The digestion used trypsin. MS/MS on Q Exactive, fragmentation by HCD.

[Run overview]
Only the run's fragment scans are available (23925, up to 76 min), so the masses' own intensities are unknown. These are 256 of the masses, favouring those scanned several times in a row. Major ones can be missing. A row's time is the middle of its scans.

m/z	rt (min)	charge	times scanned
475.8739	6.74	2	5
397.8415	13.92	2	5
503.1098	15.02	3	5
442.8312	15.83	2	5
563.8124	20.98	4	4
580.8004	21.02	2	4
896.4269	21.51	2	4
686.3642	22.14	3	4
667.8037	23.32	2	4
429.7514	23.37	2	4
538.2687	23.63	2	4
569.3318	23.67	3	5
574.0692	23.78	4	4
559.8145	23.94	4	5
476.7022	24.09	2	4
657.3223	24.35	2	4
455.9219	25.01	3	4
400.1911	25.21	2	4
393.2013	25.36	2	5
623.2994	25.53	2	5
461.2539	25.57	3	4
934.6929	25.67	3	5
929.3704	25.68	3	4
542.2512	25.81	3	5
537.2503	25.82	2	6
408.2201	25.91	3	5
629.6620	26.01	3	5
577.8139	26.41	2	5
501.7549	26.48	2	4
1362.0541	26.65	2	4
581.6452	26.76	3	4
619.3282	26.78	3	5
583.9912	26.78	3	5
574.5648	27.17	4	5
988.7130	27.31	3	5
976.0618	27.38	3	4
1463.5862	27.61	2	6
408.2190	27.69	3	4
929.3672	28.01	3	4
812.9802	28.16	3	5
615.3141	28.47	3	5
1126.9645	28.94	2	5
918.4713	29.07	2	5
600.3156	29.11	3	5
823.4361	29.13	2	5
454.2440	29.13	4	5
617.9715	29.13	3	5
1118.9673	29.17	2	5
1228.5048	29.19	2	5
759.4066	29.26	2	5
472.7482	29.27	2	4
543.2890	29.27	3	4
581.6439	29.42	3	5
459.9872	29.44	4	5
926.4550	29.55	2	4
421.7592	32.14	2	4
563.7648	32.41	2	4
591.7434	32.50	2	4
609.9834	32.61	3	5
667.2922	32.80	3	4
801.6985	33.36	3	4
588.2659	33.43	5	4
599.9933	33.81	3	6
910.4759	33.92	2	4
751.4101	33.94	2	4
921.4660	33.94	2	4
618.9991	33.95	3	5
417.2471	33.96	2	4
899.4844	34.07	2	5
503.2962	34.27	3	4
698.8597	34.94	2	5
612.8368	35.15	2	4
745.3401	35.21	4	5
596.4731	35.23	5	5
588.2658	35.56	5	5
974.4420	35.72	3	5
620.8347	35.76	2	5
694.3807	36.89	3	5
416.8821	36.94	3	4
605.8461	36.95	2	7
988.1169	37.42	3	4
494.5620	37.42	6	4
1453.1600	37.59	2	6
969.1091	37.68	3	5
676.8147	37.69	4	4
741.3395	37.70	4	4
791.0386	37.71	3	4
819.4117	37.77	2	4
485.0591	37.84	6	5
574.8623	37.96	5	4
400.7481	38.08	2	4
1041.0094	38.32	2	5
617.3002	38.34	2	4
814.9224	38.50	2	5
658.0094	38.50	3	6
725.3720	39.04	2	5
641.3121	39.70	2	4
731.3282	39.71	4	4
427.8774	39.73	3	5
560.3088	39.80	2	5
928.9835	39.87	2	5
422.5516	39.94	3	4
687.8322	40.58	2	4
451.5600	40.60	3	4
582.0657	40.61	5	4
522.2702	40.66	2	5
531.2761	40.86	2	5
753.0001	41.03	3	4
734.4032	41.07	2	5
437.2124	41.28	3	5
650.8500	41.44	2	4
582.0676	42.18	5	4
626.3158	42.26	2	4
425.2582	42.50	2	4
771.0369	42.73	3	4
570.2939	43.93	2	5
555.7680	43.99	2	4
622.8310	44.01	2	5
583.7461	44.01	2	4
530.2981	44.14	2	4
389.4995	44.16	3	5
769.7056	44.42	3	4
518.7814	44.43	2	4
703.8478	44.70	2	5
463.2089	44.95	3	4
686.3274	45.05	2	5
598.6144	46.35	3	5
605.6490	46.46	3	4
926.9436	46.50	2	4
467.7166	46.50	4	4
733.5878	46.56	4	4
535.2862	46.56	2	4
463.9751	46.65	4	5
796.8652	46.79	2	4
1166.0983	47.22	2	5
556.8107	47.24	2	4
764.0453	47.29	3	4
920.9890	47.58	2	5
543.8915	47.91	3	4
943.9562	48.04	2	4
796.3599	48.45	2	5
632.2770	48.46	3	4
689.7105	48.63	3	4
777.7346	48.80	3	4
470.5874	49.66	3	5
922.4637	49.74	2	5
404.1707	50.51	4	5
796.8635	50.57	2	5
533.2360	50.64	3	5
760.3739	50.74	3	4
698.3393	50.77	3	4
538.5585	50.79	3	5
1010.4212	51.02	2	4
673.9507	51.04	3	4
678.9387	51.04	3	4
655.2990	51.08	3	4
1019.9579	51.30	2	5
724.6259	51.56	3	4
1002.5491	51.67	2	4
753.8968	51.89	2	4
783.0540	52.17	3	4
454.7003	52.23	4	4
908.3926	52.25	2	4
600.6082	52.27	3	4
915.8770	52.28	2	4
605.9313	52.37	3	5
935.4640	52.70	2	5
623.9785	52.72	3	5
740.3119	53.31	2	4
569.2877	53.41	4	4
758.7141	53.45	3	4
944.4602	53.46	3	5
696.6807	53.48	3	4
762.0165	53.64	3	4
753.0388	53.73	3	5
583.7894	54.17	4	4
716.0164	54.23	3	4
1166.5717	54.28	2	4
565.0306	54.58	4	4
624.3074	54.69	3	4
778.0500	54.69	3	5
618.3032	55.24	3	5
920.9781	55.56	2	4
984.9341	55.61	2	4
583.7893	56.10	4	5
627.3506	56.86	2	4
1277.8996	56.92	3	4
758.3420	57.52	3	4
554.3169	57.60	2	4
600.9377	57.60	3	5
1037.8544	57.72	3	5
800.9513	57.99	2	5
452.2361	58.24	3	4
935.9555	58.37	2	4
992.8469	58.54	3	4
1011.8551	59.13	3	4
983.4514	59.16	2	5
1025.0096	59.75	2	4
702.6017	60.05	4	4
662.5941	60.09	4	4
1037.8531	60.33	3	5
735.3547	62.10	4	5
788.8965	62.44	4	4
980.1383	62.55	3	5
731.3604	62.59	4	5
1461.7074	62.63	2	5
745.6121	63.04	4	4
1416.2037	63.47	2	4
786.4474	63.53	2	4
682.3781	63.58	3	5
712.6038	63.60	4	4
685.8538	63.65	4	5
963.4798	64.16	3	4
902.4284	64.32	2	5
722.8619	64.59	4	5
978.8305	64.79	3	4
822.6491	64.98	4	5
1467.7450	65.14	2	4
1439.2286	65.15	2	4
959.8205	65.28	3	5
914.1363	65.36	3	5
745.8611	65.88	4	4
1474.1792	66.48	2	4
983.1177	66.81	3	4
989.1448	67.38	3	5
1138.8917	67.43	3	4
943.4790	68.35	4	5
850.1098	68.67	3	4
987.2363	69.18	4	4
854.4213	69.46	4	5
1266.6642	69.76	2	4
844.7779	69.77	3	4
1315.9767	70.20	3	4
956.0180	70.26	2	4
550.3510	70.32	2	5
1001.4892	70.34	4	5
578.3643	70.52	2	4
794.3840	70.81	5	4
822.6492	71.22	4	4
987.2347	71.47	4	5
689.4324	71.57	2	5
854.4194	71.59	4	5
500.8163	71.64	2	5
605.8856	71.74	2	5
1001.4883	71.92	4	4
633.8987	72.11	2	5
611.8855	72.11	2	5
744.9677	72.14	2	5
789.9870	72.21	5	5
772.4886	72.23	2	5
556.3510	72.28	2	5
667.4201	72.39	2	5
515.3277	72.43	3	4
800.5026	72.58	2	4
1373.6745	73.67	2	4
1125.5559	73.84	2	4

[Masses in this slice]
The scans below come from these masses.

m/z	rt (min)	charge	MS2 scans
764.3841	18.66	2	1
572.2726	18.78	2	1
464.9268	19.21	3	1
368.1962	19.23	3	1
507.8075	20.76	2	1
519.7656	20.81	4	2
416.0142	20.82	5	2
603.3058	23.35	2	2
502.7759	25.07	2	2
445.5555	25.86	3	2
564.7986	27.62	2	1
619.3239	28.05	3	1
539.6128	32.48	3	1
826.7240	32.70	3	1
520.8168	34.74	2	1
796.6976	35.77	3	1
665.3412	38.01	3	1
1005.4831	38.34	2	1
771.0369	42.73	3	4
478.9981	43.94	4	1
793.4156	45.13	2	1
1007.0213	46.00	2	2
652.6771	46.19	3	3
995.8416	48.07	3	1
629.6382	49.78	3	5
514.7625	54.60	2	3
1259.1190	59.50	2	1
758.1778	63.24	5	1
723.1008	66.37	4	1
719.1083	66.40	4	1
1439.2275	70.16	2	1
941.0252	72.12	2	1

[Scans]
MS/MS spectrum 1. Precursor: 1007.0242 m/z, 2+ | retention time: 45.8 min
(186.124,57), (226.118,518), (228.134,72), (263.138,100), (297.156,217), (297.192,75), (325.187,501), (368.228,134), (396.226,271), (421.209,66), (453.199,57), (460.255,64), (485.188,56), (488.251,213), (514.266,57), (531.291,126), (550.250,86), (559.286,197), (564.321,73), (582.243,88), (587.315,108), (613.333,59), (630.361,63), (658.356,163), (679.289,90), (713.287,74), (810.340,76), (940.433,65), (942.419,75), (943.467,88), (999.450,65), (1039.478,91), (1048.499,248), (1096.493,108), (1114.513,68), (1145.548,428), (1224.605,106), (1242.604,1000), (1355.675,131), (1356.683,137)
Explained peaks: 564.321 y4 | 1048.499 y8 | 1145.548 y9 | 1242.604 y10 | 1355.675 y11 | 297.156 b3 | 396.226 b4 | 559.286 b5 | 658.356 b6 | 1224.605 y10-H2O | 368.228 a4 | 531.291 a5 | 630.361 a6 | 226.118 internal PQ | 228.134 internal QV | 263.138 internal VY | 325.187 internal PQV | 421.209 internal PPPE | 453.199 internal PPEE | 485.188 internal PEEE | 488.251 internal PQVY | 550.250 internal PPPEE | 582.243 internal PPEEE | 679.289 internal PPPEEE | 1356.683 y11 M+1
Putative peptide: APQVYVLPPPEEEMTK(cam)K
ID confidence: tentative
Other contenders: APQVYVLPPPEEEM(cam)TKK (doubtful); APQVYVLPPPEEEMTKK(cam) (doubtful)

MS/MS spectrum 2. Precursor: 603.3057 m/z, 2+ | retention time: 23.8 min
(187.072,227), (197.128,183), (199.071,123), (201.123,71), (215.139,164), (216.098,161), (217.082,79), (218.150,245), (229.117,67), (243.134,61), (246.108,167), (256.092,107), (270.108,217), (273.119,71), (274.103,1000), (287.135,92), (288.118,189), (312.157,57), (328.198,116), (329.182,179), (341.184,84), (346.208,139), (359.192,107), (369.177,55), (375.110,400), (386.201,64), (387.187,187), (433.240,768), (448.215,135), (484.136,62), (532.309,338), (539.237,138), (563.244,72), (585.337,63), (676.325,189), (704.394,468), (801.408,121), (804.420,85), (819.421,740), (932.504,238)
Explained peaks: 218.150 y2 | 346.208 y3 | 433.240 y4 | 532.309 y5 | 704.394 y7 | 819.421 y8 | 932.504 y9 | 274.103 b3 | 387.187 b4 | 201.123 y2-NH3 | 328.198 y3-H2O | 329.182 y3-NH3 | 585.337 y6-H2O | 801.408 y8-H2O | 256.092 b3-H2O | 369.177 b4-H2O | 246.108 a3 | 359.192 a4 | 187.072 internal GE | 199.071 internal DT-H2O | 215.139 internal EI-CO | 216.098 internal SQ | 217.082 internal DT | 229.117 internal ID | 243.134 internal EI | 270.108 internal DTA-H2O | 287.135 internal SQA | 288.118 internal DTA | 386.201 internal AVSQ
Putative peptide: SGEIDTAVSQAK
ID confidence: confident
Other contenders: nothing close

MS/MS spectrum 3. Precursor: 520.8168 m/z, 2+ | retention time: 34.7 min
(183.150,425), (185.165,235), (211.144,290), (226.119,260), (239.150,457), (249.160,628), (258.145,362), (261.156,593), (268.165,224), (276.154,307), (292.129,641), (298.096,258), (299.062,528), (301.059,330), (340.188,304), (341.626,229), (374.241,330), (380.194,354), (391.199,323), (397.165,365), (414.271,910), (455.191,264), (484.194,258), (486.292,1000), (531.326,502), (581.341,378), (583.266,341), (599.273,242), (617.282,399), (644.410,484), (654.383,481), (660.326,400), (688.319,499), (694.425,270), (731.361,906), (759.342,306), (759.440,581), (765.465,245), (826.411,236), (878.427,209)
Explained peaks: 531.326 y5 | 644.410 y6 | 759.440 y7 | 581.341 b5 | 694.425 b6 | 765.465 b7 | 380.194 b3-NH3
Putative peptide: (+26)-VRDIAIATR
ID confidence: leaning
Other contenders: nothing close

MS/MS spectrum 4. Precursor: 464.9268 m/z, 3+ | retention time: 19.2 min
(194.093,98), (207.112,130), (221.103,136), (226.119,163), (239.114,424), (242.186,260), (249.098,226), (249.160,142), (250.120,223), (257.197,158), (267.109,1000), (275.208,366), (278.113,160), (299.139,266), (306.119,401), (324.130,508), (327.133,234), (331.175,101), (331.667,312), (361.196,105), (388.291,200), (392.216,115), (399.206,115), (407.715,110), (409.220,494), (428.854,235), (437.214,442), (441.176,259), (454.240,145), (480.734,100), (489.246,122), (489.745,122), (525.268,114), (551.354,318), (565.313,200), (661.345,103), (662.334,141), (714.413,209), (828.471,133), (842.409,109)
Explained peaks: 275.208 y2 | 388.291 y3 | 551.354 y4 | 714.413 y5 | 267.109 b2 | 324.130 b3 | 437.214 b4 | 565.313 b5 | 842.409 b7 | 257.197 y2-H2O | 249.098 b2-H2O | 306.119 b3-H2O | 661.345 b6-H2O | 331.175 b6-H2O++ | 331.667 b6-NH3++ | 239.114 a2 | 409.220 a4 | 242.186 internal LK | 250.120 internal NY-CO | 278.113 internal NY | 299.139 internal YY-CO | 327.133 internal YY | 441.176 internal NYY
Putative peptide: HEGLKNYYLKK
ID confidence: confident
Other contenders: nothing close

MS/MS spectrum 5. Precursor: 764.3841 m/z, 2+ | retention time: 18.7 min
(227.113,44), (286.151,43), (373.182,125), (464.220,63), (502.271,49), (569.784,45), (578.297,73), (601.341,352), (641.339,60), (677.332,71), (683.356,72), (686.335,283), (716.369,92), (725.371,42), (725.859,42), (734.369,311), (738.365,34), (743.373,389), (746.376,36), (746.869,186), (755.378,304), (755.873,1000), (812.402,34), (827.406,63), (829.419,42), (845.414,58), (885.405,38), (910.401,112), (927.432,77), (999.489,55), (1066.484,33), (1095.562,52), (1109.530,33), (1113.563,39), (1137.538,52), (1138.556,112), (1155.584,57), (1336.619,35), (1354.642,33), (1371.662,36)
Explained peaks: 502.271 y6 | 601.341 y7 | 716.369 y8 | 845.414 y9 | 1155.584 y12 | 578.297 y12++ | 373.182 b3 | 683.356 b6 | 812.402 b7 | 927.432 b8 | 464.220 b8++ | 677.332 b14++ | 286.151 y3-NH3 | 827.406 y9-H2O | 1138.556 y12-NH3 | 569.784 y12-NH3++ | 910.401 b8-NH3 | 1066.484 b10-NH3 | 1137.538 b11-NH3 | 1336.619 b14-NH3 | 755.378 parent-H2O++ | 755.873 parent-NH3++
Putative peptide: (ac)-SSRPGREDVGAAGAR
ID confidence: fairly confident
Other contenders: nothing close

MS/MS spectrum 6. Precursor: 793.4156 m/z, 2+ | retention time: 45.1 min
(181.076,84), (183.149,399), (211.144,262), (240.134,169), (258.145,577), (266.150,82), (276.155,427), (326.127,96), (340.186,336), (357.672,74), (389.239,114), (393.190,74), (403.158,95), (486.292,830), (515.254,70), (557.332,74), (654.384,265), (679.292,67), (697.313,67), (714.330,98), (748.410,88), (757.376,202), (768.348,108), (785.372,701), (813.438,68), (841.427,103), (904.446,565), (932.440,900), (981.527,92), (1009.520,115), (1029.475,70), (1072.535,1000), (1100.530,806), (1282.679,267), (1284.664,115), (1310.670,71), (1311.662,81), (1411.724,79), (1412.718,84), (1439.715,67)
Explained peaks: 276.155 y2 | 389.239 y3 | 486.292 y4 | 557.332 y5 | 654.384 y6 | 714.330 b6 | 785.372 b7 | 393.190 b7++ | 932.440 b8 | 515.254 b9++ | 1100.530 b10 | 1310.670 b12 | 1439.715 b13 | 258.145 y2-H2O | 326.127 b2-NH3 | 697.313 b6-NH3 | 768.348 b7-NH3 | 757.376 a7 | 904.446 a8 | 1072.535 a10 | 1282.679 a12 | 183.149 internal PI-CO | 211.144 internal PI | 266.150 internal PAP | 340.186 internal PIE | 1311.662 b12 M+1
Putative peptide: (+26)-C(cam)RVNSAAFPAPIEK
ID confidence: leaning
Other contenders: nothing close

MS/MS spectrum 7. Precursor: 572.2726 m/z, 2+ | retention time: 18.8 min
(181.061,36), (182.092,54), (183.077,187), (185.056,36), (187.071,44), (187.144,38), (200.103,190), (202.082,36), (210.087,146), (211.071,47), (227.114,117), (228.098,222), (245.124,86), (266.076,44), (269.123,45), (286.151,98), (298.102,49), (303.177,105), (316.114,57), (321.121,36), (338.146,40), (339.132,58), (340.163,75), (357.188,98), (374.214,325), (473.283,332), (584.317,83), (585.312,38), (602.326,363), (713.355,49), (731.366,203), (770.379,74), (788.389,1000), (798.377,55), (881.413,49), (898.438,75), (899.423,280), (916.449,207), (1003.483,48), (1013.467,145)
Explained peaks: 303.177 y2 | 374.214 y3 | 473.283 y4 | 602.326 y5 | 731.366 y6 | 788.389 y7 | 916.449 y8 | 1003.483 y9 | 228.098 b2 | 286.151 y2-NH3 | 357.188 y3-NH3 | 584.317 y5-H2O | 713.355 y6-H2O | 770.379 y7-H2O | 898.438 y8-H2O | 899.423 y8-NH3 | 210.087 b2-H2O | 211.071 b2-NH3 | 338.146 b3-H2O | 339.132 b3-NH3 | 200.103 a2 | 187.071 internal GE | 298.102 internal GEE-H2O | 316.114 internal GEE
Putative peptide: (+26)-NSQGEEVAQR
ID confidence: fairly confident
Other contenders: nothing close

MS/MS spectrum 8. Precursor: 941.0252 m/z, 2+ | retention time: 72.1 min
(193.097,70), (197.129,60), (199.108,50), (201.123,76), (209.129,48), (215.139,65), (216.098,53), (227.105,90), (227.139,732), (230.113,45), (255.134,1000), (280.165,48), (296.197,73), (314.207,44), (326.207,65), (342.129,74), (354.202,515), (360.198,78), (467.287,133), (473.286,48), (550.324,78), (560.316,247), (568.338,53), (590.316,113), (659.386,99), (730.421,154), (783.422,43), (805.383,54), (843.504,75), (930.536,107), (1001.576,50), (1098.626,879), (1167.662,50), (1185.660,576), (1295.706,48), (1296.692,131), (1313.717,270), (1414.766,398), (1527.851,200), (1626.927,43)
Explained peaks: 360.198 y3 | 473.286 y4 | 560.316 y5 | 659.386 y6 | 730.421 y7 | 843.504 y8 | 930.536 y9 | 1001.576 y10 | 1098.626 y11 | 1185.660 y12 | 1313.717 y13 | 1414.766 y14 | 1527.851 y15 | 1626.927 y16 | 255.134 b2 | 354.202 b3 | 467.287 b4 | 568.338 b5 | 783.422 b7 | 1295.706 y13-H2O | 1296.692 y13-NH3 | 550.324 b5-H2O | 227.139 a2 | 326.207 a3 | 197.129 internal LT-H2O | 201.123 internal SL | 215.139 internal LT | 216.098 internal QS | 230.113 internal TQ | 296.197 internal VLT-H2O | 314.207 internal VLT
Putative peptide: (+26)-DIVLTQSPASLAVSLGQR
ID confidence: fairly confident
Other contenders: nothing close

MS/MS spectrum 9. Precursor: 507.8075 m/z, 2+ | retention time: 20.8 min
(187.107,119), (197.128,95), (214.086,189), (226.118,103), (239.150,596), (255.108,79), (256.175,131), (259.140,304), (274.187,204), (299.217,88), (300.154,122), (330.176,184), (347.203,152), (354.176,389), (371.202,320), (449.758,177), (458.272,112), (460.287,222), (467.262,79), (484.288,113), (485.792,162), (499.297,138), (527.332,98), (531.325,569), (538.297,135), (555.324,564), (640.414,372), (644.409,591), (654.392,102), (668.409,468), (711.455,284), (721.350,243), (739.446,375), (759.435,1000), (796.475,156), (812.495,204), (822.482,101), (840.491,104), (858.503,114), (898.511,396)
Explained peaks: 347.203 y3 | 460.287 y4 | 531.325 y5 | 644.409 y6 | 759.435 y7 | 458.272 y8++ | 256.175 b2 | 371.202 b3 | 484.288 b4 | 555.324 b5 | 668.409 b6 | 739.446 b7 | 840.491 b8 | 259.140 y2-NH3 | 330.176 y3-NH3 | 898.511 y8-NH3 | 449.758 y8-NH3++ | 239.150 b2-NH3 | 354.176 b3-NH3 | 467.262 b4-NH3 | 538.297 b5-NH3 | 822.482 b8-H2O | 527.332 a5 | 640.414 a6 | 711.455 a7 | 812.495 a8 | 499.297 parent-NH3++ | 300.154 internal DIA
Putative peptide: VRDIAIATR
ID confidence: confident
Other contenders: nothing close

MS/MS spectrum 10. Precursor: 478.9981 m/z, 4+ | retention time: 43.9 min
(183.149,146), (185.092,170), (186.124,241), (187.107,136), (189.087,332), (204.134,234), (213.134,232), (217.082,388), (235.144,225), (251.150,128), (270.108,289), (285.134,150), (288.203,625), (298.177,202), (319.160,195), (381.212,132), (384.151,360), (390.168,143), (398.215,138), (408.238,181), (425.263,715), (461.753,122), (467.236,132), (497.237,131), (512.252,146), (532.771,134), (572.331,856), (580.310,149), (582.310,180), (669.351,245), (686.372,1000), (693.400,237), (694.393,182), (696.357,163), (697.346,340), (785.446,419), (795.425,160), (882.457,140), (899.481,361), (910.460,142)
Explained peaks: 288.203 y2 | 425.263 y3 | 213.134 y3++ | 572.331 y4 | 686.372 y5 | 785.446 y6 | 899.481 y7 | 390.168 b3 | 408.238 y3-NH3 | 669.351 y5-NH3 | 882.457 y7-NH3 | 251.150 internal HL | 270.108 internal PGD | 285.134 internal FH | 384.151 internal PGDN | 398.215 internal FHL | 497.237 internal PGDNL
Putative peptide: M(ox)ELKPGDNLNVNFHLR
ID confidence: fairly confident
Other contenders: nothing close

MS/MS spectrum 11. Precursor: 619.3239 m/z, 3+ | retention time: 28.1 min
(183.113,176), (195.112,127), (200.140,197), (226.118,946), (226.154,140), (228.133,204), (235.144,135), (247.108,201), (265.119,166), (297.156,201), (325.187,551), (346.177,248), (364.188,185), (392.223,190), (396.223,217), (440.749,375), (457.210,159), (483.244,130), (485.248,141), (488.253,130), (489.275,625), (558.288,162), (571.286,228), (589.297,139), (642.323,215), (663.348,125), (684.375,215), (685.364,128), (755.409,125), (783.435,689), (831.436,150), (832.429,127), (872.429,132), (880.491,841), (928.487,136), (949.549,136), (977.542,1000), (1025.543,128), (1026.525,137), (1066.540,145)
Explained peaks: none made
Putative peptide: none found

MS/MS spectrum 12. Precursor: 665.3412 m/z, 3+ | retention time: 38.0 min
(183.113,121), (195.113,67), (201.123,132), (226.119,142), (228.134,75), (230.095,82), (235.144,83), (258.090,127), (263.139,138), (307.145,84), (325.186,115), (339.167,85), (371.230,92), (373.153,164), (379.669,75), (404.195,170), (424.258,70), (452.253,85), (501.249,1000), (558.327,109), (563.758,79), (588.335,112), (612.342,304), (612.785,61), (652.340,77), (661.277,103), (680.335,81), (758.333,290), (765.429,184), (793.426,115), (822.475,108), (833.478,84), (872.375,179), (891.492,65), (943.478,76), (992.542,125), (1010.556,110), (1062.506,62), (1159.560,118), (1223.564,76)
Explained peaks: 652.340 y5 | 563.758 y9++ | 1223.564 y10 | 588.335 y5-CH4SO | 1062.506 y9-CH4SO | 1159.560 y10-CH4SO
Putative peptide: APQVYVLPPPEEEM(ox)TKK with a sodium ion in place of a proton (+21.982 Da) (unlocalised)
ID confidence: tentative
Other contenders: nothing close

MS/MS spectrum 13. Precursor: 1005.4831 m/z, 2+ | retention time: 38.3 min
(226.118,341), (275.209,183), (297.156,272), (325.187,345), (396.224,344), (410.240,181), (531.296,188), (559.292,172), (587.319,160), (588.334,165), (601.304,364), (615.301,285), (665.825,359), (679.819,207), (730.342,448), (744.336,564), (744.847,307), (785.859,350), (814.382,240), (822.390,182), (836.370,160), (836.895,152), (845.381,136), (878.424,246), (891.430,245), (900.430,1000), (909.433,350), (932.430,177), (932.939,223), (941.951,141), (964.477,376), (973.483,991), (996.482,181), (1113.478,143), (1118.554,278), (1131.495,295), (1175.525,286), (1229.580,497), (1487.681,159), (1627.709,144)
Explained peaks: 275.209 y2 | 297.156 b3 | 396.224 b4 | 559.292 b5 | 1229.580 b11 | 1487.681 b13 | 932.430 b16++ | 588.334 y5-CH4SO | 1175.525 y10-CH4SO | 531.296 a5 | 973.483 parent-CH4SO++ | 996.482 parent-H2O++ | 932.939 b16++ M+1
Putative peptide: APQVYVLPPPEEEM(ox)TKK + a calcium ion in place of two protons (+37.947 Da) (site open)
ID confidence: doubtful
Other contenders: nothing close

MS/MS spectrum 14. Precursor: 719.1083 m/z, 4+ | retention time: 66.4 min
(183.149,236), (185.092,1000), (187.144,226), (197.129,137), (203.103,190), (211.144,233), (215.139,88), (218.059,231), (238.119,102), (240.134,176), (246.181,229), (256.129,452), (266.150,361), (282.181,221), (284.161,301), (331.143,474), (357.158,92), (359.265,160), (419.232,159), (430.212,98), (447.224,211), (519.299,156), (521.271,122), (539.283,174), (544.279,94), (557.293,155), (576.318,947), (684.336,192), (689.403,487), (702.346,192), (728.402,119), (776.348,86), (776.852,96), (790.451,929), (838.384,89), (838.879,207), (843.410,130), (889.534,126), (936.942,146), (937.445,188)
Explained peaks: 246.181 y2 | 359.265 y3 | 519.299 y4 | 576.318 y5 | 689.403 y6 | 790.451 y7 | 838.879 y16++ | 936.942 y18++ | 203.103 b2 | 557.293 b6 | 185.092 b2-H2O | 256.129 b3-H2O | 539.283 b6-H2O | 702.346 b7-H2O | 183.149 internal PL-CO | 187.144 internal TL-CO | 197.129 internal PV | 211.144 internal PL | 215.139 internal TL | 218.059 internal C(cam)G | 266.150 internal PSV-H2O | 282.181 internal PLA | 284.161 internal PSV | 331.143 internal LGC(cam) | 357.158 internal PVC(cam) | 430.212 internal GC(cam)LV | 447.224 internal PSVY | 544.279 internal PSVYP | 937.445 y18++ M+1
Putative peptide: TTAPSVYPLAPVC(cam)GDTTGSSVTLGC(cam)LVK + a sodium ion in place of a proton (+21.982 Da) (site open)
ID confidence: tentative
Other contenders: nothing close

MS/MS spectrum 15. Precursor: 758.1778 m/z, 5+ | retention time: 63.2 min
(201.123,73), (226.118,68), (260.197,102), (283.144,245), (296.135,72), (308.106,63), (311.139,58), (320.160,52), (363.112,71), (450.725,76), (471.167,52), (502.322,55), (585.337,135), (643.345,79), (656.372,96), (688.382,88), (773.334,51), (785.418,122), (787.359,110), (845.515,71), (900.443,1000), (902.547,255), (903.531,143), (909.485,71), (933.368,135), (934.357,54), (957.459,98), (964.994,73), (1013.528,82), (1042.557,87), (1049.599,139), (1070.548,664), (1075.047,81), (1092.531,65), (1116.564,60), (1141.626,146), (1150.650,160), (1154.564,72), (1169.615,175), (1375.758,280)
Explained peaks: 260.197 y2 | 502.322 y4 | 845.515 y8 | 1049.599 y10 | 1150.650 y11 | 1375.758 y13 | 688.382 y13++ | 909.485 y17++ | 201.123 b2 | 585.337 b5 | 656.372 b6 | 785.418 b7 | 900.443 b8 | 450.725 b8++ | 1013.528 b9 | 1070.548 b10 | 1169.615 b11 | 964.994 y18-NH3++ | 1042.557 a10 | 1141.626 a11 | 226.118 internal PQ | 296.135 internal GTH | 320.160 internal GVY
Putative peptide: ISRVEAEDLGVYYC(cam)WQGTHFPQTFGGGTKLEIK
ID confidence: confident
Other contenders: nothing close

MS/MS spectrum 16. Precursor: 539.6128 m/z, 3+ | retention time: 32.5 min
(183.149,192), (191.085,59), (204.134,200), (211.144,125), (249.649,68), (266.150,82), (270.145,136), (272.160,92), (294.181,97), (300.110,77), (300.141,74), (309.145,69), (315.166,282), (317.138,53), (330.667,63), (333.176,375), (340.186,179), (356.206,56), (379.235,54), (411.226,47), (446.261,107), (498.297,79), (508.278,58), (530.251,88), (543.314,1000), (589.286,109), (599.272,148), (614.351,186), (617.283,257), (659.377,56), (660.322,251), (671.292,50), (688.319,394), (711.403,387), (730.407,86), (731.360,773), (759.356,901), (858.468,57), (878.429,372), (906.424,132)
Explained peaks: 204.134 y1 | 333.176 y2 | 446.261 y3 | 543.314 y4 | 272.160 y4++ | 614.351 y5 | 711.403 y6 | 356.206 y6++ | 858.468 y7 | 317.138 b2 | 530.251 b4 | 617.283 b5 | 309.145 b5++ | 688.319 b6 | 759.356 b7 | 906.424 b8 | 315.166 y2-H2O | 300.110 b2-NH3 | 599.272 b5-H2O | 300.141 b5-H2O++ | 671.292 b6-NH3 | 589.286 a5 | 660.322 a6 | 731.360 a7 | 878.429 a8 | 183.149 internal PI-CO | 211.144 internal PI | 266.150 internal PAP | 340.186 internal PIE | 379.235 internal PAPI | 411.226 internal APIE | 508.278 internal PAPIE
Putative peptide: C(cam)RVNSAAFPAPIEK(cam)
ID confidence: leaning
Other contenders: C(cam)RVNSAAFPAPIE(cam)K (doubtful)

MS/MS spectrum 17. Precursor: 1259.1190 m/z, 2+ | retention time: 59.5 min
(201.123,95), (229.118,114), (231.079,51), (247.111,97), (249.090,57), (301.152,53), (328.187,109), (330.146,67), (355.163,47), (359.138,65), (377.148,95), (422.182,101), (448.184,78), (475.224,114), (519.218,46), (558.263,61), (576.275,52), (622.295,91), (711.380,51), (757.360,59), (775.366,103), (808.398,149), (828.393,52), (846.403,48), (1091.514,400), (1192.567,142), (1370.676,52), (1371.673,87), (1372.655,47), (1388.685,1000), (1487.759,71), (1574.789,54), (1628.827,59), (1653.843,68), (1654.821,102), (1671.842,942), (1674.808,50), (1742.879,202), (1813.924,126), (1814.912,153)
Explained peaks: 422.182 y3 | 622.295 y5 | 808.398 y7 | 1091.514 y10 | 1192.567 y11 | 1742.879 y17 | 1813.924 y18 | 229.118 b2 | 328.187 b3 | 475.224 b4 | 576.275 b5 | 775.366 b7 | 558.263 b5-H2O | 757.360 b7-H2O | 201.123 a2 | 301.152 internal TQA | 359.138 internal M(ox)TQ-H2O | 377.148 internal M(ox)TQ | 448.184 internal M(ox)TQA | 1814.912 y18 M+1
Putative peptide: DIVM(ox)TQAT(-h2o)PSALVTPGESVSISC(cam)R
ID confidence: doubtful
Other contenders: DIVM(ox)TQT(-h2o)APSALVTPGESVSISC(cam)R (doubtful); DIVM(ox)TQTAPS(-h2o)ALVTPGESVSISC(cam)R (doubtful)

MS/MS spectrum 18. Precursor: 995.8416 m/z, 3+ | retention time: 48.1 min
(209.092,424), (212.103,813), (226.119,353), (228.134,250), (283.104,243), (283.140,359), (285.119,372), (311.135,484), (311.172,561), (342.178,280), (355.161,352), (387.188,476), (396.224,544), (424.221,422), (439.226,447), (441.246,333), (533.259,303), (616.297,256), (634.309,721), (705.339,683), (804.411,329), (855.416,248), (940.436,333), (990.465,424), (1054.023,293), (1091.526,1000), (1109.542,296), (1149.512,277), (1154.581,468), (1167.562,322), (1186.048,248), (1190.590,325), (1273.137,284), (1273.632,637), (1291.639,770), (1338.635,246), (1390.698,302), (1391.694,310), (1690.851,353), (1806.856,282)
Explained peaks: 533.259 y4 | 634.309 y5 | 705.339 y6 | 804.411 y7 | 990.465 y9 | 1091.526 y10 | 1190.590 y11 | 1291.639 y12 | 1390.698 y13 | 1690.851 y16 | 1054.023 y20++ | 1273.137 y24++ | 441.246 b5 | 387.188 y3-H2O | 616.297 y5-H2O | 1273.632 y12-H2O | 1109.542 y21-NH3++ | 424.221 b5-NH3 | 212.103 internal NP | 228.134 internal VQ | 311.172 internal PNV | 342.178 internal NVQ | 1391.694 y13 M+1
Putative peptide: VGLGNPNVQTTVDGDKVTVTGEVATQEEK
ID confidence: fairly confident
Other contenders: nothing close

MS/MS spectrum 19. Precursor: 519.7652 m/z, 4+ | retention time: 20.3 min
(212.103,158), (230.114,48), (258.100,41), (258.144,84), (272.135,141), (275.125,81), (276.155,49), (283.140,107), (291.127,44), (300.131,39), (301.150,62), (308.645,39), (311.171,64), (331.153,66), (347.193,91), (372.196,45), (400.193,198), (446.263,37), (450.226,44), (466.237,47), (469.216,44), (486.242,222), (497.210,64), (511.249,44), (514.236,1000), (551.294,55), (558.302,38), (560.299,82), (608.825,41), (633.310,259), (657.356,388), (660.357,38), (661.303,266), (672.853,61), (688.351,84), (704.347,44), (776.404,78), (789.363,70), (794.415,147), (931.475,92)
Explained peaks: 276.155 y2 | 347.193 y3 | 446.263 y4 | 560.299 y5 | 657.356 y6 | 794.415 y7 | 931.475 y8 | 466.237 y8++ | 558.302 y10++ | 608.825 y11++ | 672.853 y13++ | 272.135 b2 | 400.193 b3 | 514.236 b4 | 661.303 b5 | 331.153 b5++ | 789.363 b7 | 258.144 y2-H2O | 776.404 y7-H2O | 497.210 b4-NH3 | 633.310 b12-NH3++ | 372.196 a3 | 486.242 a4 | 212.103 internal PN | 230.114 internal GAT | 275.125 internal HH | 301.150 internal AGAT | 311.171 internal PNV | 511.249 internal PNVAE
Putative peptide: RDQNFAGATAIHHPNVAEK
ID confidence: confident
Other contenders: nothing close

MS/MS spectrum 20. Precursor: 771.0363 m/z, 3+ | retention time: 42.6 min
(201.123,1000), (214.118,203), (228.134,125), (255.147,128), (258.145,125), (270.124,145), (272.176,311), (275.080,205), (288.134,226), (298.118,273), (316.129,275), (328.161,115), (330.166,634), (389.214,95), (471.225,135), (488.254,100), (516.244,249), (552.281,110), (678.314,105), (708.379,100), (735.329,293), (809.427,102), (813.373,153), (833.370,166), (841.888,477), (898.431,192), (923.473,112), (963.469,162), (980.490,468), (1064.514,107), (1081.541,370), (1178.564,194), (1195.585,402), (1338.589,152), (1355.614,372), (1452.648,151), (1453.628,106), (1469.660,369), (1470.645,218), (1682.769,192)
Explained peaks: 389.214 y3 | 552.281 y4 | 813.373 y14++ | 1682.769 y15 | 841.888 y15++ | 898.431 y16++ | 201.123 b2 | 330.166 b3 | 516.244 b4 | 258.145 y2-NH3 | 833.370 y15-NH3++ | 228.134 internal IGG
Putative peptide: SLEWIGGIFPNNGD(cam)TTYNQK
ID confidence: doubtful
Other contenders: nothing close

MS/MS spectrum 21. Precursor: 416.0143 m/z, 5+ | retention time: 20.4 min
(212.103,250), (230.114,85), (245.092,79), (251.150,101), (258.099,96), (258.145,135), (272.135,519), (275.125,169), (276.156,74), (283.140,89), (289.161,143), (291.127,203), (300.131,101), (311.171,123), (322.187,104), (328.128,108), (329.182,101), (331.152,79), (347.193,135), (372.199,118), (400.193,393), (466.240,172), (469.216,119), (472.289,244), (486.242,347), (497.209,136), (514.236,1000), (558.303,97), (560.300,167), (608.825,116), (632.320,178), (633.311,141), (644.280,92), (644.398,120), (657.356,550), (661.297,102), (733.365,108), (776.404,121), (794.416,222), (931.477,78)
Same neutral mass as scan 19, at another charge and at about the same time. Recurring here: scan 19's y3, y5, y6, y7, y8, y8++, y10++ and y11++.
Explained peaks: 276.156 y2 | 347.193 y3 | 560.300 y5 | 657.356 y6 | 329.182 y6++ | 794.416 y7 | 931.477 y8 | 466.240 y8++ | 558.303 y10++ | 608.825 y11++ | 272.135 b2 | 400.193 b3 | 514.236 b4 | 331.152 b5++ | 258.145 y2-H2O | 776.404 y7-H2O | 497.209 b4-NH3 | 644.280 b5-NH3 | 633.311 b12-NH3++ | 372.199 a3 | 486.242 a4 | 212.103 internal PN | 230.114 internal GAT | 251.150 internal IH | 275.125 internal HH | 311.171 internal PNV | 322.187 internal AIH
Putative peptide: RDQNFAGATAIHHPNVAEK
ID confidence: confident
Other contenders: nothing close

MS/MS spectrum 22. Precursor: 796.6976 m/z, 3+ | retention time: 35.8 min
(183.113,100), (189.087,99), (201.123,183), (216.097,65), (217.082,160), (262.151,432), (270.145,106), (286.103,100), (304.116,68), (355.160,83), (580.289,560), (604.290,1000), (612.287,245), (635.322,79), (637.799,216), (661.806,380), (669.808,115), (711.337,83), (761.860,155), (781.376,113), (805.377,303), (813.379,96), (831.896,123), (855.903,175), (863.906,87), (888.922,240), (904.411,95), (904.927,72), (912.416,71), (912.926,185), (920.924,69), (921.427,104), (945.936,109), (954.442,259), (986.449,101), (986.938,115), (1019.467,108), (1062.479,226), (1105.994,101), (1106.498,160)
Explained peaks: 262.151 y2 | 635.322 y5 | 604.290 y10++ | 661.806 y11++ | 711.337 y12++ | 761.860 y13++ | 805.377 y14++ | 855.903 y15++ | 912.926 y16++ | 986.449 y17++ | 201.123 b2 | 904.411 y16-NH3++ | 954.442 y17-CH4SO++ | 183.113 b2-H2O | 270.145 b3-H2O | 189.087 internal TS | 216.097 internal NT | 217.082 internal SE | 286.103 internal SSE-H2O | 304.116 internal SSE
Putative peptide: LSSEM(ox)NTSTVN(deam)SAREELMESR
ID confidence: confident
Other contenders: nothing close

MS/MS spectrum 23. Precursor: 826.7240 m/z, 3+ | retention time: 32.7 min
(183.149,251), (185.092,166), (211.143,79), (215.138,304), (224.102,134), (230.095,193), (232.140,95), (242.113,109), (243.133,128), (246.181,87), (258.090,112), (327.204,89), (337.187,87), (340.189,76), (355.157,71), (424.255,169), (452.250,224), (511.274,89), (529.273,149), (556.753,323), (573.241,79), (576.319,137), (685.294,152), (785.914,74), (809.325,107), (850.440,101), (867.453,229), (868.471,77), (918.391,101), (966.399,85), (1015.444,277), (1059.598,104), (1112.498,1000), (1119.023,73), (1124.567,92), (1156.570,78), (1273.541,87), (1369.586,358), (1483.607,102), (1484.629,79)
Explained peaks: 573.241 y4 | 918.391 y6 | 1015.444 y7 | 1112.498 y8 | 556.753 y8++ | 1369.586 y10 | 685.294 y10++ | 1483.607 y11 | 243.133 b2 | 340.189 b3 | 215.138 a2 | 183.149 internal PI-CO | 185.092 internal PS | 211.143 internal PI | 224.102 internal PSG-H2O | 230.095 internal PC(cam)-CO | 242.113 internal PSG | 258.090 internal PC(cam) | 452.250 internal PSGPI
Putative peptide: LEPSGPISTINPC(cam)PPC(cam)K(cam)EC(cam)HK
ID confidence: doubtful
Other contenders: nothing close

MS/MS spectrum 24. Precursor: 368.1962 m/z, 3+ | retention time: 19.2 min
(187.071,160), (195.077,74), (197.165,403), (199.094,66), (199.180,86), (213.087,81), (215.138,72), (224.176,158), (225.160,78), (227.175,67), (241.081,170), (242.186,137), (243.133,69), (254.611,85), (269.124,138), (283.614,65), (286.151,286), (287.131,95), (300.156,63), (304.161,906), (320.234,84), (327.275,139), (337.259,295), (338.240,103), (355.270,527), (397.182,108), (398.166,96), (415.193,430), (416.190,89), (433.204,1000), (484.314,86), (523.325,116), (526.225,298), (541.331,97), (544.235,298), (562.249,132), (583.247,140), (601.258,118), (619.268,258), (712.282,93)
Explained peaks: 304.161 y2 | 433.204 y3 | 562.249 y4 | 619.268 y5 | 242.186 b2 | 355.270 b3 | 484.314 b4 | 541.331 b5 | 286.151 y2-H2O | 287.131 y2-NH3 | 415.193 y3-H2O | 544.235 y4-H2O | 601.258 y5-H2O | 224.176 b2-H2O | 225.160 b2-NH3 | 337.259 b3-H2O | 338.240 b3-NH3 | 523.325 b5-H2O | 327.275 a3 | 187.071 internal EG | 199.180 internal LL-CO | 215.138 internal LE-CO | 227.175 internal LL | 243.133 internal LE | 300.156 internal LEG
Putative peptide: KLLEGEEER
ID confidence: confident
Other contenders: nothing close

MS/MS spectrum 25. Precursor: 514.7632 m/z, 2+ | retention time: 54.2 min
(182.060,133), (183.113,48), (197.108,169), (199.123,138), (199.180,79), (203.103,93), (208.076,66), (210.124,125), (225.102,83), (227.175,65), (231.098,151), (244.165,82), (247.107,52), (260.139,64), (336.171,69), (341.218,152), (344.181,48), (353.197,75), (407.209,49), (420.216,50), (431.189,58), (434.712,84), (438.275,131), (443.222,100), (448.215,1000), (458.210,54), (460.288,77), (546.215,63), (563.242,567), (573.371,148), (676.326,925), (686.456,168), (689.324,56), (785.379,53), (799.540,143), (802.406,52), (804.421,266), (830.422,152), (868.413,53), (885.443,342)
Explained peaks: none made
Putative peptide: unassigned

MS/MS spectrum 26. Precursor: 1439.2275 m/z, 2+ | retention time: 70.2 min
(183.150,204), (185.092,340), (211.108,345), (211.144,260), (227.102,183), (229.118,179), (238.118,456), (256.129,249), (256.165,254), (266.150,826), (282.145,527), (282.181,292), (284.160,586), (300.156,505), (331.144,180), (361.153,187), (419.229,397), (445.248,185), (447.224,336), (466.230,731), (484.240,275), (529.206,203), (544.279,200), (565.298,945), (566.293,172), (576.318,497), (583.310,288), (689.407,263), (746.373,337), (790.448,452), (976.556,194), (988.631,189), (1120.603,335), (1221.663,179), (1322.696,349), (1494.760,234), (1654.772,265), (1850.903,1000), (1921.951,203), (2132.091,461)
Explained peaks: 576.318 y5 | 689.407 y6 | 790.448 y7 | 976.556 y9 | 1120.603 y11 | 1221.663 y12 | 1322.696 y13 | 1494.760 y15 | 1654.772 y16 | 1850.903 y18 | 1921.951 y19 | 2132.091 y21 | 229.118 b2 | 300.156 b3 | 484.240 b5 | 583.310 b6 | 746.373 b7 | 211.108 b2-H2O | 282.145 b3-H2O | 466.230 b5-H2O | 565.298 b6-H2O | 183.150 internal PL-CO | 185.092 internal PS | 211.144 internal PL | 238.118 internal APS-H2O | 256.129 internal APS | 266.150 internal PSV-H2O | 282.181 internal PLA | 284.160 internal PSV | 331.144 internal LGC(cam) | 445.248 internal YPLA | 447.224 internal PSVY | 529.206 internal PVC(cam)GD | 544.279 internal PSVYP
Putative peptide: (+26)-TTAPSVYPLAPVC(cam)GDTTGSSVTLGC(cam)LVK
ID confidence: fairly confident
Other contenders: nothing close

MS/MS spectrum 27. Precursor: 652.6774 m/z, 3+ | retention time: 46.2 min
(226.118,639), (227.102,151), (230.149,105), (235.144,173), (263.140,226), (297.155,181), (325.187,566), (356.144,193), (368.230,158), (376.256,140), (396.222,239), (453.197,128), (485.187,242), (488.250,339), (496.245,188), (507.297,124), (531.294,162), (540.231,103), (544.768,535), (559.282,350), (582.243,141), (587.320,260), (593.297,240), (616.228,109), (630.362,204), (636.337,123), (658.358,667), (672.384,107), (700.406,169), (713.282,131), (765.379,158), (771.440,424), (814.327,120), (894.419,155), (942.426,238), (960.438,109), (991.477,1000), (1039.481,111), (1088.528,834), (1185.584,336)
Explained peaks: 376.256 y3 | 507.297 y4 | 636.337 y5 | 765.379 y6 | 894.419 y7 | 991.477 y8 | 496.245 y8++ | 1088.528 y9 | 544.768 y9++ | 1185.584 y10 | 593.297 y10++ | 297.155 b3 | 396.222 b4 | 559.282 b5 | 658.358 b6 | 771.440 b7 | 368.230 a4 | 531.294 a5 | 630.362 a6 | 226.118 internal PQ | 227.102 internal PE | 230.149 internal TK | 235.144 internal VY-CO | 263.140 internal VY | 325.187 internal PQV | 356.144 internal PEE | 453.197 internal PPEE | 485.187 internal PEEE | 488.250 internal PQVY | 582.243 internal PPEEE | 587.320 internal PQVYV | 616.228 internal PEEEM | 700.406 internal PQVYVL | 713.282 internal PPEEEM
Putative peptide: APQVYVLPPPEEEMTKK
ID confidence: confident
Other contenders: nothing close

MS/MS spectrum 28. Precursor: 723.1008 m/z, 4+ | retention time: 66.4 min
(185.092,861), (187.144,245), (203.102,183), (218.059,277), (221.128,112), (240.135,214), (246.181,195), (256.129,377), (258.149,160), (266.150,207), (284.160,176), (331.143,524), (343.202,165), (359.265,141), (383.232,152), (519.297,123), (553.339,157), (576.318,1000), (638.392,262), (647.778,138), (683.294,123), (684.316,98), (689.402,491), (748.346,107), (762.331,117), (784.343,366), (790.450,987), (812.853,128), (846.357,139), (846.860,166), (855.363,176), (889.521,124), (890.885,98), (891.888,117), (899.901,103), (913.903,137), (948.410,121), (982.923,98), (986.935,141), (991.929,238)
Explained peaks: 246.181 y2 | 359.265 y3 | 519.297 y4 | 576.318 y5 | 689.402 y6 | 790.450 y7 | 889.521 y8 | 203.102 b2 | 185.092 b2-H2O | 256.129 b3-H2O | 218.059 internal C(cam)G | 266.150 internal PSV-H2O | 284.160 internal PSV | 331.143 internal LGC(cam)
Putative peptide: TTAPSVYPLAPVC(cam)GDTTGSSVTLGC(cam)LVK + a potassium ion in place of a proton (+37.956 Da) (site open)
ID confidence: tentative
Other contenders: nothing close

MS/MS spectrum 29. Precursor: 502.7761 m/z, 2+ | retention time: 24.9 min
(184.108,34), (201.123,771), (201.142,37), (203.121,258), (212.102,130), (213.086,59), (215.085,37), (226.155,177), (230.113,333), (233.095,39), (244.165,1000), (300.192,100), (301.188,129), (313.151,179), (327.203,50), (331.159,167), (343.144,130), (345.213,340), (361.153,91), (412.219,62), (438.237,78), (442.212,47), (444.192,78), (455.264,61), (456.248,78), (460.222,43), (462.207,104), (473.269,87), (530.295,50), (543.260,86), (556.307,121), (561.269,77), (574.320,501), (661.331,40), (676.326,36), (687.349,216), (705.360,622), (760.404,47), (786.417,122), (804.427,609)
Explained peaks: 244.165 y2 | 345.213 y3 | 473.269 y4 | 574.320 y5 | 705.360 y6 | 804.427 y7 | 201.123 b2 | 300.192 b3 | 226.155 y2-H2O | 327.203 y3-H2O | 455.264 y4-H2O | 456.248 y4-NH3 | 556.307 y5-H2O | 687.349 y6-H2O | 786.417 y7-H2O | 212.102 internal TQ-H2O | 215.085 internal MT-H2O | 230.113 internal TQ | 233.095 internal MT | 313.151 internal TQT-H2O | 331.159 internal TQT | 343.144 internal MTQ-H2O | 361.153 internal MTQ | 460.222 internal VMTQ
Putative peptide: SIVMTQTPK
ID confidence: confident
Other contenders: nothing close

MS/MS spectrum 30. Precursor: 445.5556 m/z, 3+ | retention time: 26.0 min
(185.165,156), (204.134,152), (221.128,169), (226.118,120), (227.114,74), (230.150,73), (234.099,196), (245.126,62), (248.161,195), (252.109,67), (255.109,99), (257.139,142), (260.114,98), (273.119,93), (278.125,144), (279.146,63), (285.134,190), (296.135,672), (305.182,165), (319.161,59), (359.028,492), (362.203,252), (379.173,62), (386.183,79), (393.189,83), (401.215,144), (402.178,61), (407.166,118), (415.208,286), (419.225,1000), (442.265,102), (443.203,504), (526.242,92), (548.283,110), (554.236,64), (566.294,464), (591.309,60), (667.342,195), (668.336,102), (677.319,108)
Explained peaks: 248.161 y2 | 305.182 y3 | 362.203 y4 | 419.225 y5 | 566.294 y6 | 667.342 y7 | 296.135 b3 | 443.203 b4 | 230.150 y2-H2O | 401.215 y5-H2O | 548.283 y6-H2O | 278.125 b3-H2O | 415.208 a4 | 226.118 internal PQ | 257.139 internal HF-CO | 273.119 internal GGGT | 285.134 internal HF | 386.183 internal THF
Putative peptide: GTHFPQTFGGGTK
ID confidence: confident
Other contenders: nothing close

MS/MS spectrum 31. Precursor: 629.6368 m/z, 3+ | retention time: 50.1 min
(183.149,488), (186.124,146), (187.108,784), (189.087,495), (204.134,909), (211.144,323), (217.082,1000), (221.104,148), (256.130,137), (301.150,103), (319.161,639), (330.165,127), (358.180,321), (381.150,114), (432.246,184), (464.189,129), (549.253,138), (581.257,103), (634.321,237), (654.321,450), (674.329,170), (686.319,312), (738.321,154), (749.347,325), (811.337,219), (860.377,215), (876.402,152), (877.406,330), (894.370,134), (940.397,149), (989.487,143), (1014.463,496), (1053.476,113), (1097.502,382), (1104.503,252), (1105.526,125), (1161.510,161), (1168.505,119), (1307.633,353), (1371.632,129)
Explained peaks: none made
Putative peptide: no confident match

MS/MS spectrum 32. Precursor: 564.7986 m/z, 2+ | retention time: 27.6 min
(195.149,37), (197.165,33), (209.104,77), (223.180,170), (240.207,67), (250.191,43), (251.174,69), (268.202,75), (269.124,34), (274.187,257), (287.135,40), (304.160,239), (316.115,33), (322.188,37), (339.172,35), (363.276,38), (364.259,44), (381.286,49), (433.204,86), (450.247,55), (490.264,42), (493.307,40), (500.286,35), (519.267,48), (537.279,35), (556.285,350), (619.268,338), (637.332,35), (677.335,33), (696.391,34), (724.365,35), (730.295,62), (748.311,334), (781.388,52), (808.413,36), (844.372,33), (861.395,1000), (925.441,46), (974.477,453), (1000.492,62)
Relative to scan 24, the neutral mass is about 26.02 Da heavier. Shared peaks include that scan's y2, y3 and y5. Moved by the same mass: scan 24's b2 to 268.202, b3 to 381.286.
Explained peaks: 304.160 y2 | 433.204 y3 | 619.268 y5 | 748.311 y6 | 861.395 y7 | 974.477 y8 | 268.202 b2 | 381.286 b3 | 696.391 b6 | 287.135 y2-NH3 | 730.295 y6-H2O | 844.372 y7-NH3 | 250.191 b2-H2O | 251.174 b2-NH3 | 363.276 b3-H2O | 364.259 b3-NH3 | 493.307 b4-NH3 | 808.413 b7-NH3 | 240.207 a2 | 556.285 parent-NH3++ | 316.115 internal EGE
Putative peptide: (+26)-KLLEGEEER
ID confidence: fairly confident
Other contenders: nothing close

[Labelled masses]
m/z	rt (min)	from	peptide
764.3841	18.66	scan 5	(ac)-SSRPGREDVGAAGAR
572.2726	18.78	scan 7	(+26)-NSQGEEVAQR
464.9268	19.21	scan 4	HEGLKNYYLKK
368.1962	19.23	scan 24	KLLEGEEER
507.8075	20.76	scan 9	VRDIAIATR
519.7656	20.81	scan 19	RDQNFAGATAIHHPNVAEK
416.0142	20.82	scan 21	RDQNFAGATAIHHPNVAEK
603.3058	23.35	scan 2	SGEIDTAVSQAK
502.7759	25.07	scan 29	SIVMTQTPK
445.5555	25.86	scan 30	GTHFPQTFGGGTK
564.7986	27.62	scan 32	(+26)-KLLEGEEER
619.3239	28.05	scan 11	unknown
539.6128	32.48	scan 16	C(cam)RVNSAAFPAPIEK(cam) (uncertain)
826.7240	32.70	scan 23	LEPSGPISTINPC(cam)PPC(cam)K(cam)EC(cam)HK (only a guess)
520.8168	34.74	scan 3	(+26)-VRDIAIATR (uncertain)
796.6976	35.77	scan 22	LSSEM(ox)NTSTVN(deam)SAREELMESR
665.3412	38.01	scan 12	APQVYVLPPPEEEM(ox)TKK plus a sodium ion in place of a proton (+21.982 Da), site not determined (only a guess)
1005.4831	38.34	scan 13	APQVYVLPPPEEEM(ox)TKK + a calcium ion in place of two protons (+37.947 Da) (site open) (only a guess)
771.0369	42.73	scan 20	SLEWIGGIFPNNGD(cam)TTYNQK (only a guess)
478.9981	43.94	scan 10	M(ox)ELKPGDNLNVNFHLR
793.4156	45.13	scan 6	(+26)-C(cam)RVNSAAFPAPIEK (uncertain)
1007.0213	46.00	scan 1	APQVYVLPPPEEEMTK(cam)K (only a guess)
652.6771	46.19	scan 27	APQVYVLPPPEEEMTKK
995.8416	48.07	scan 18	VGLGNPNVQTTVDGDKVTVTGEVATQEEK
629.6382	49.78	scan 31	unknown
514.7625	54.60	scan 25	unknown
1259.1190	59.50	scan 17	DIVM(ox)TQAT(-h2o)PSALVTPGESVSISC(cam)R (only a guess)
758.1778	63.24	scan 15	ISRVEAEDLGVYYC(cam)WQGTHFPQTFGGGTKLEIK
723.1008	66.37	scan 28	TTAPSVYPLAPVC(cam)GDTTGSSVTLGC(cam)LVK plus a potassium ion in place of a proton (+37.956 Da), site not determined (only a guess)
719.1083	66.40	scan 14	TTAPSVYPLAPVC(cam)GDTTGSSVTLGC(cam)LVK and a sodium ion in place of a proton (+21.982 Da), position not fixed by the fragments (only a guess)
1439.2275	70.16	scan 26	(+26)-TTAPSVYPLAPVC(cam)GDTTGSSVTLGC(cam)LVK
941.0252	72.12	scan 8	(+26)-DIVLTQSPASLAVSLGQR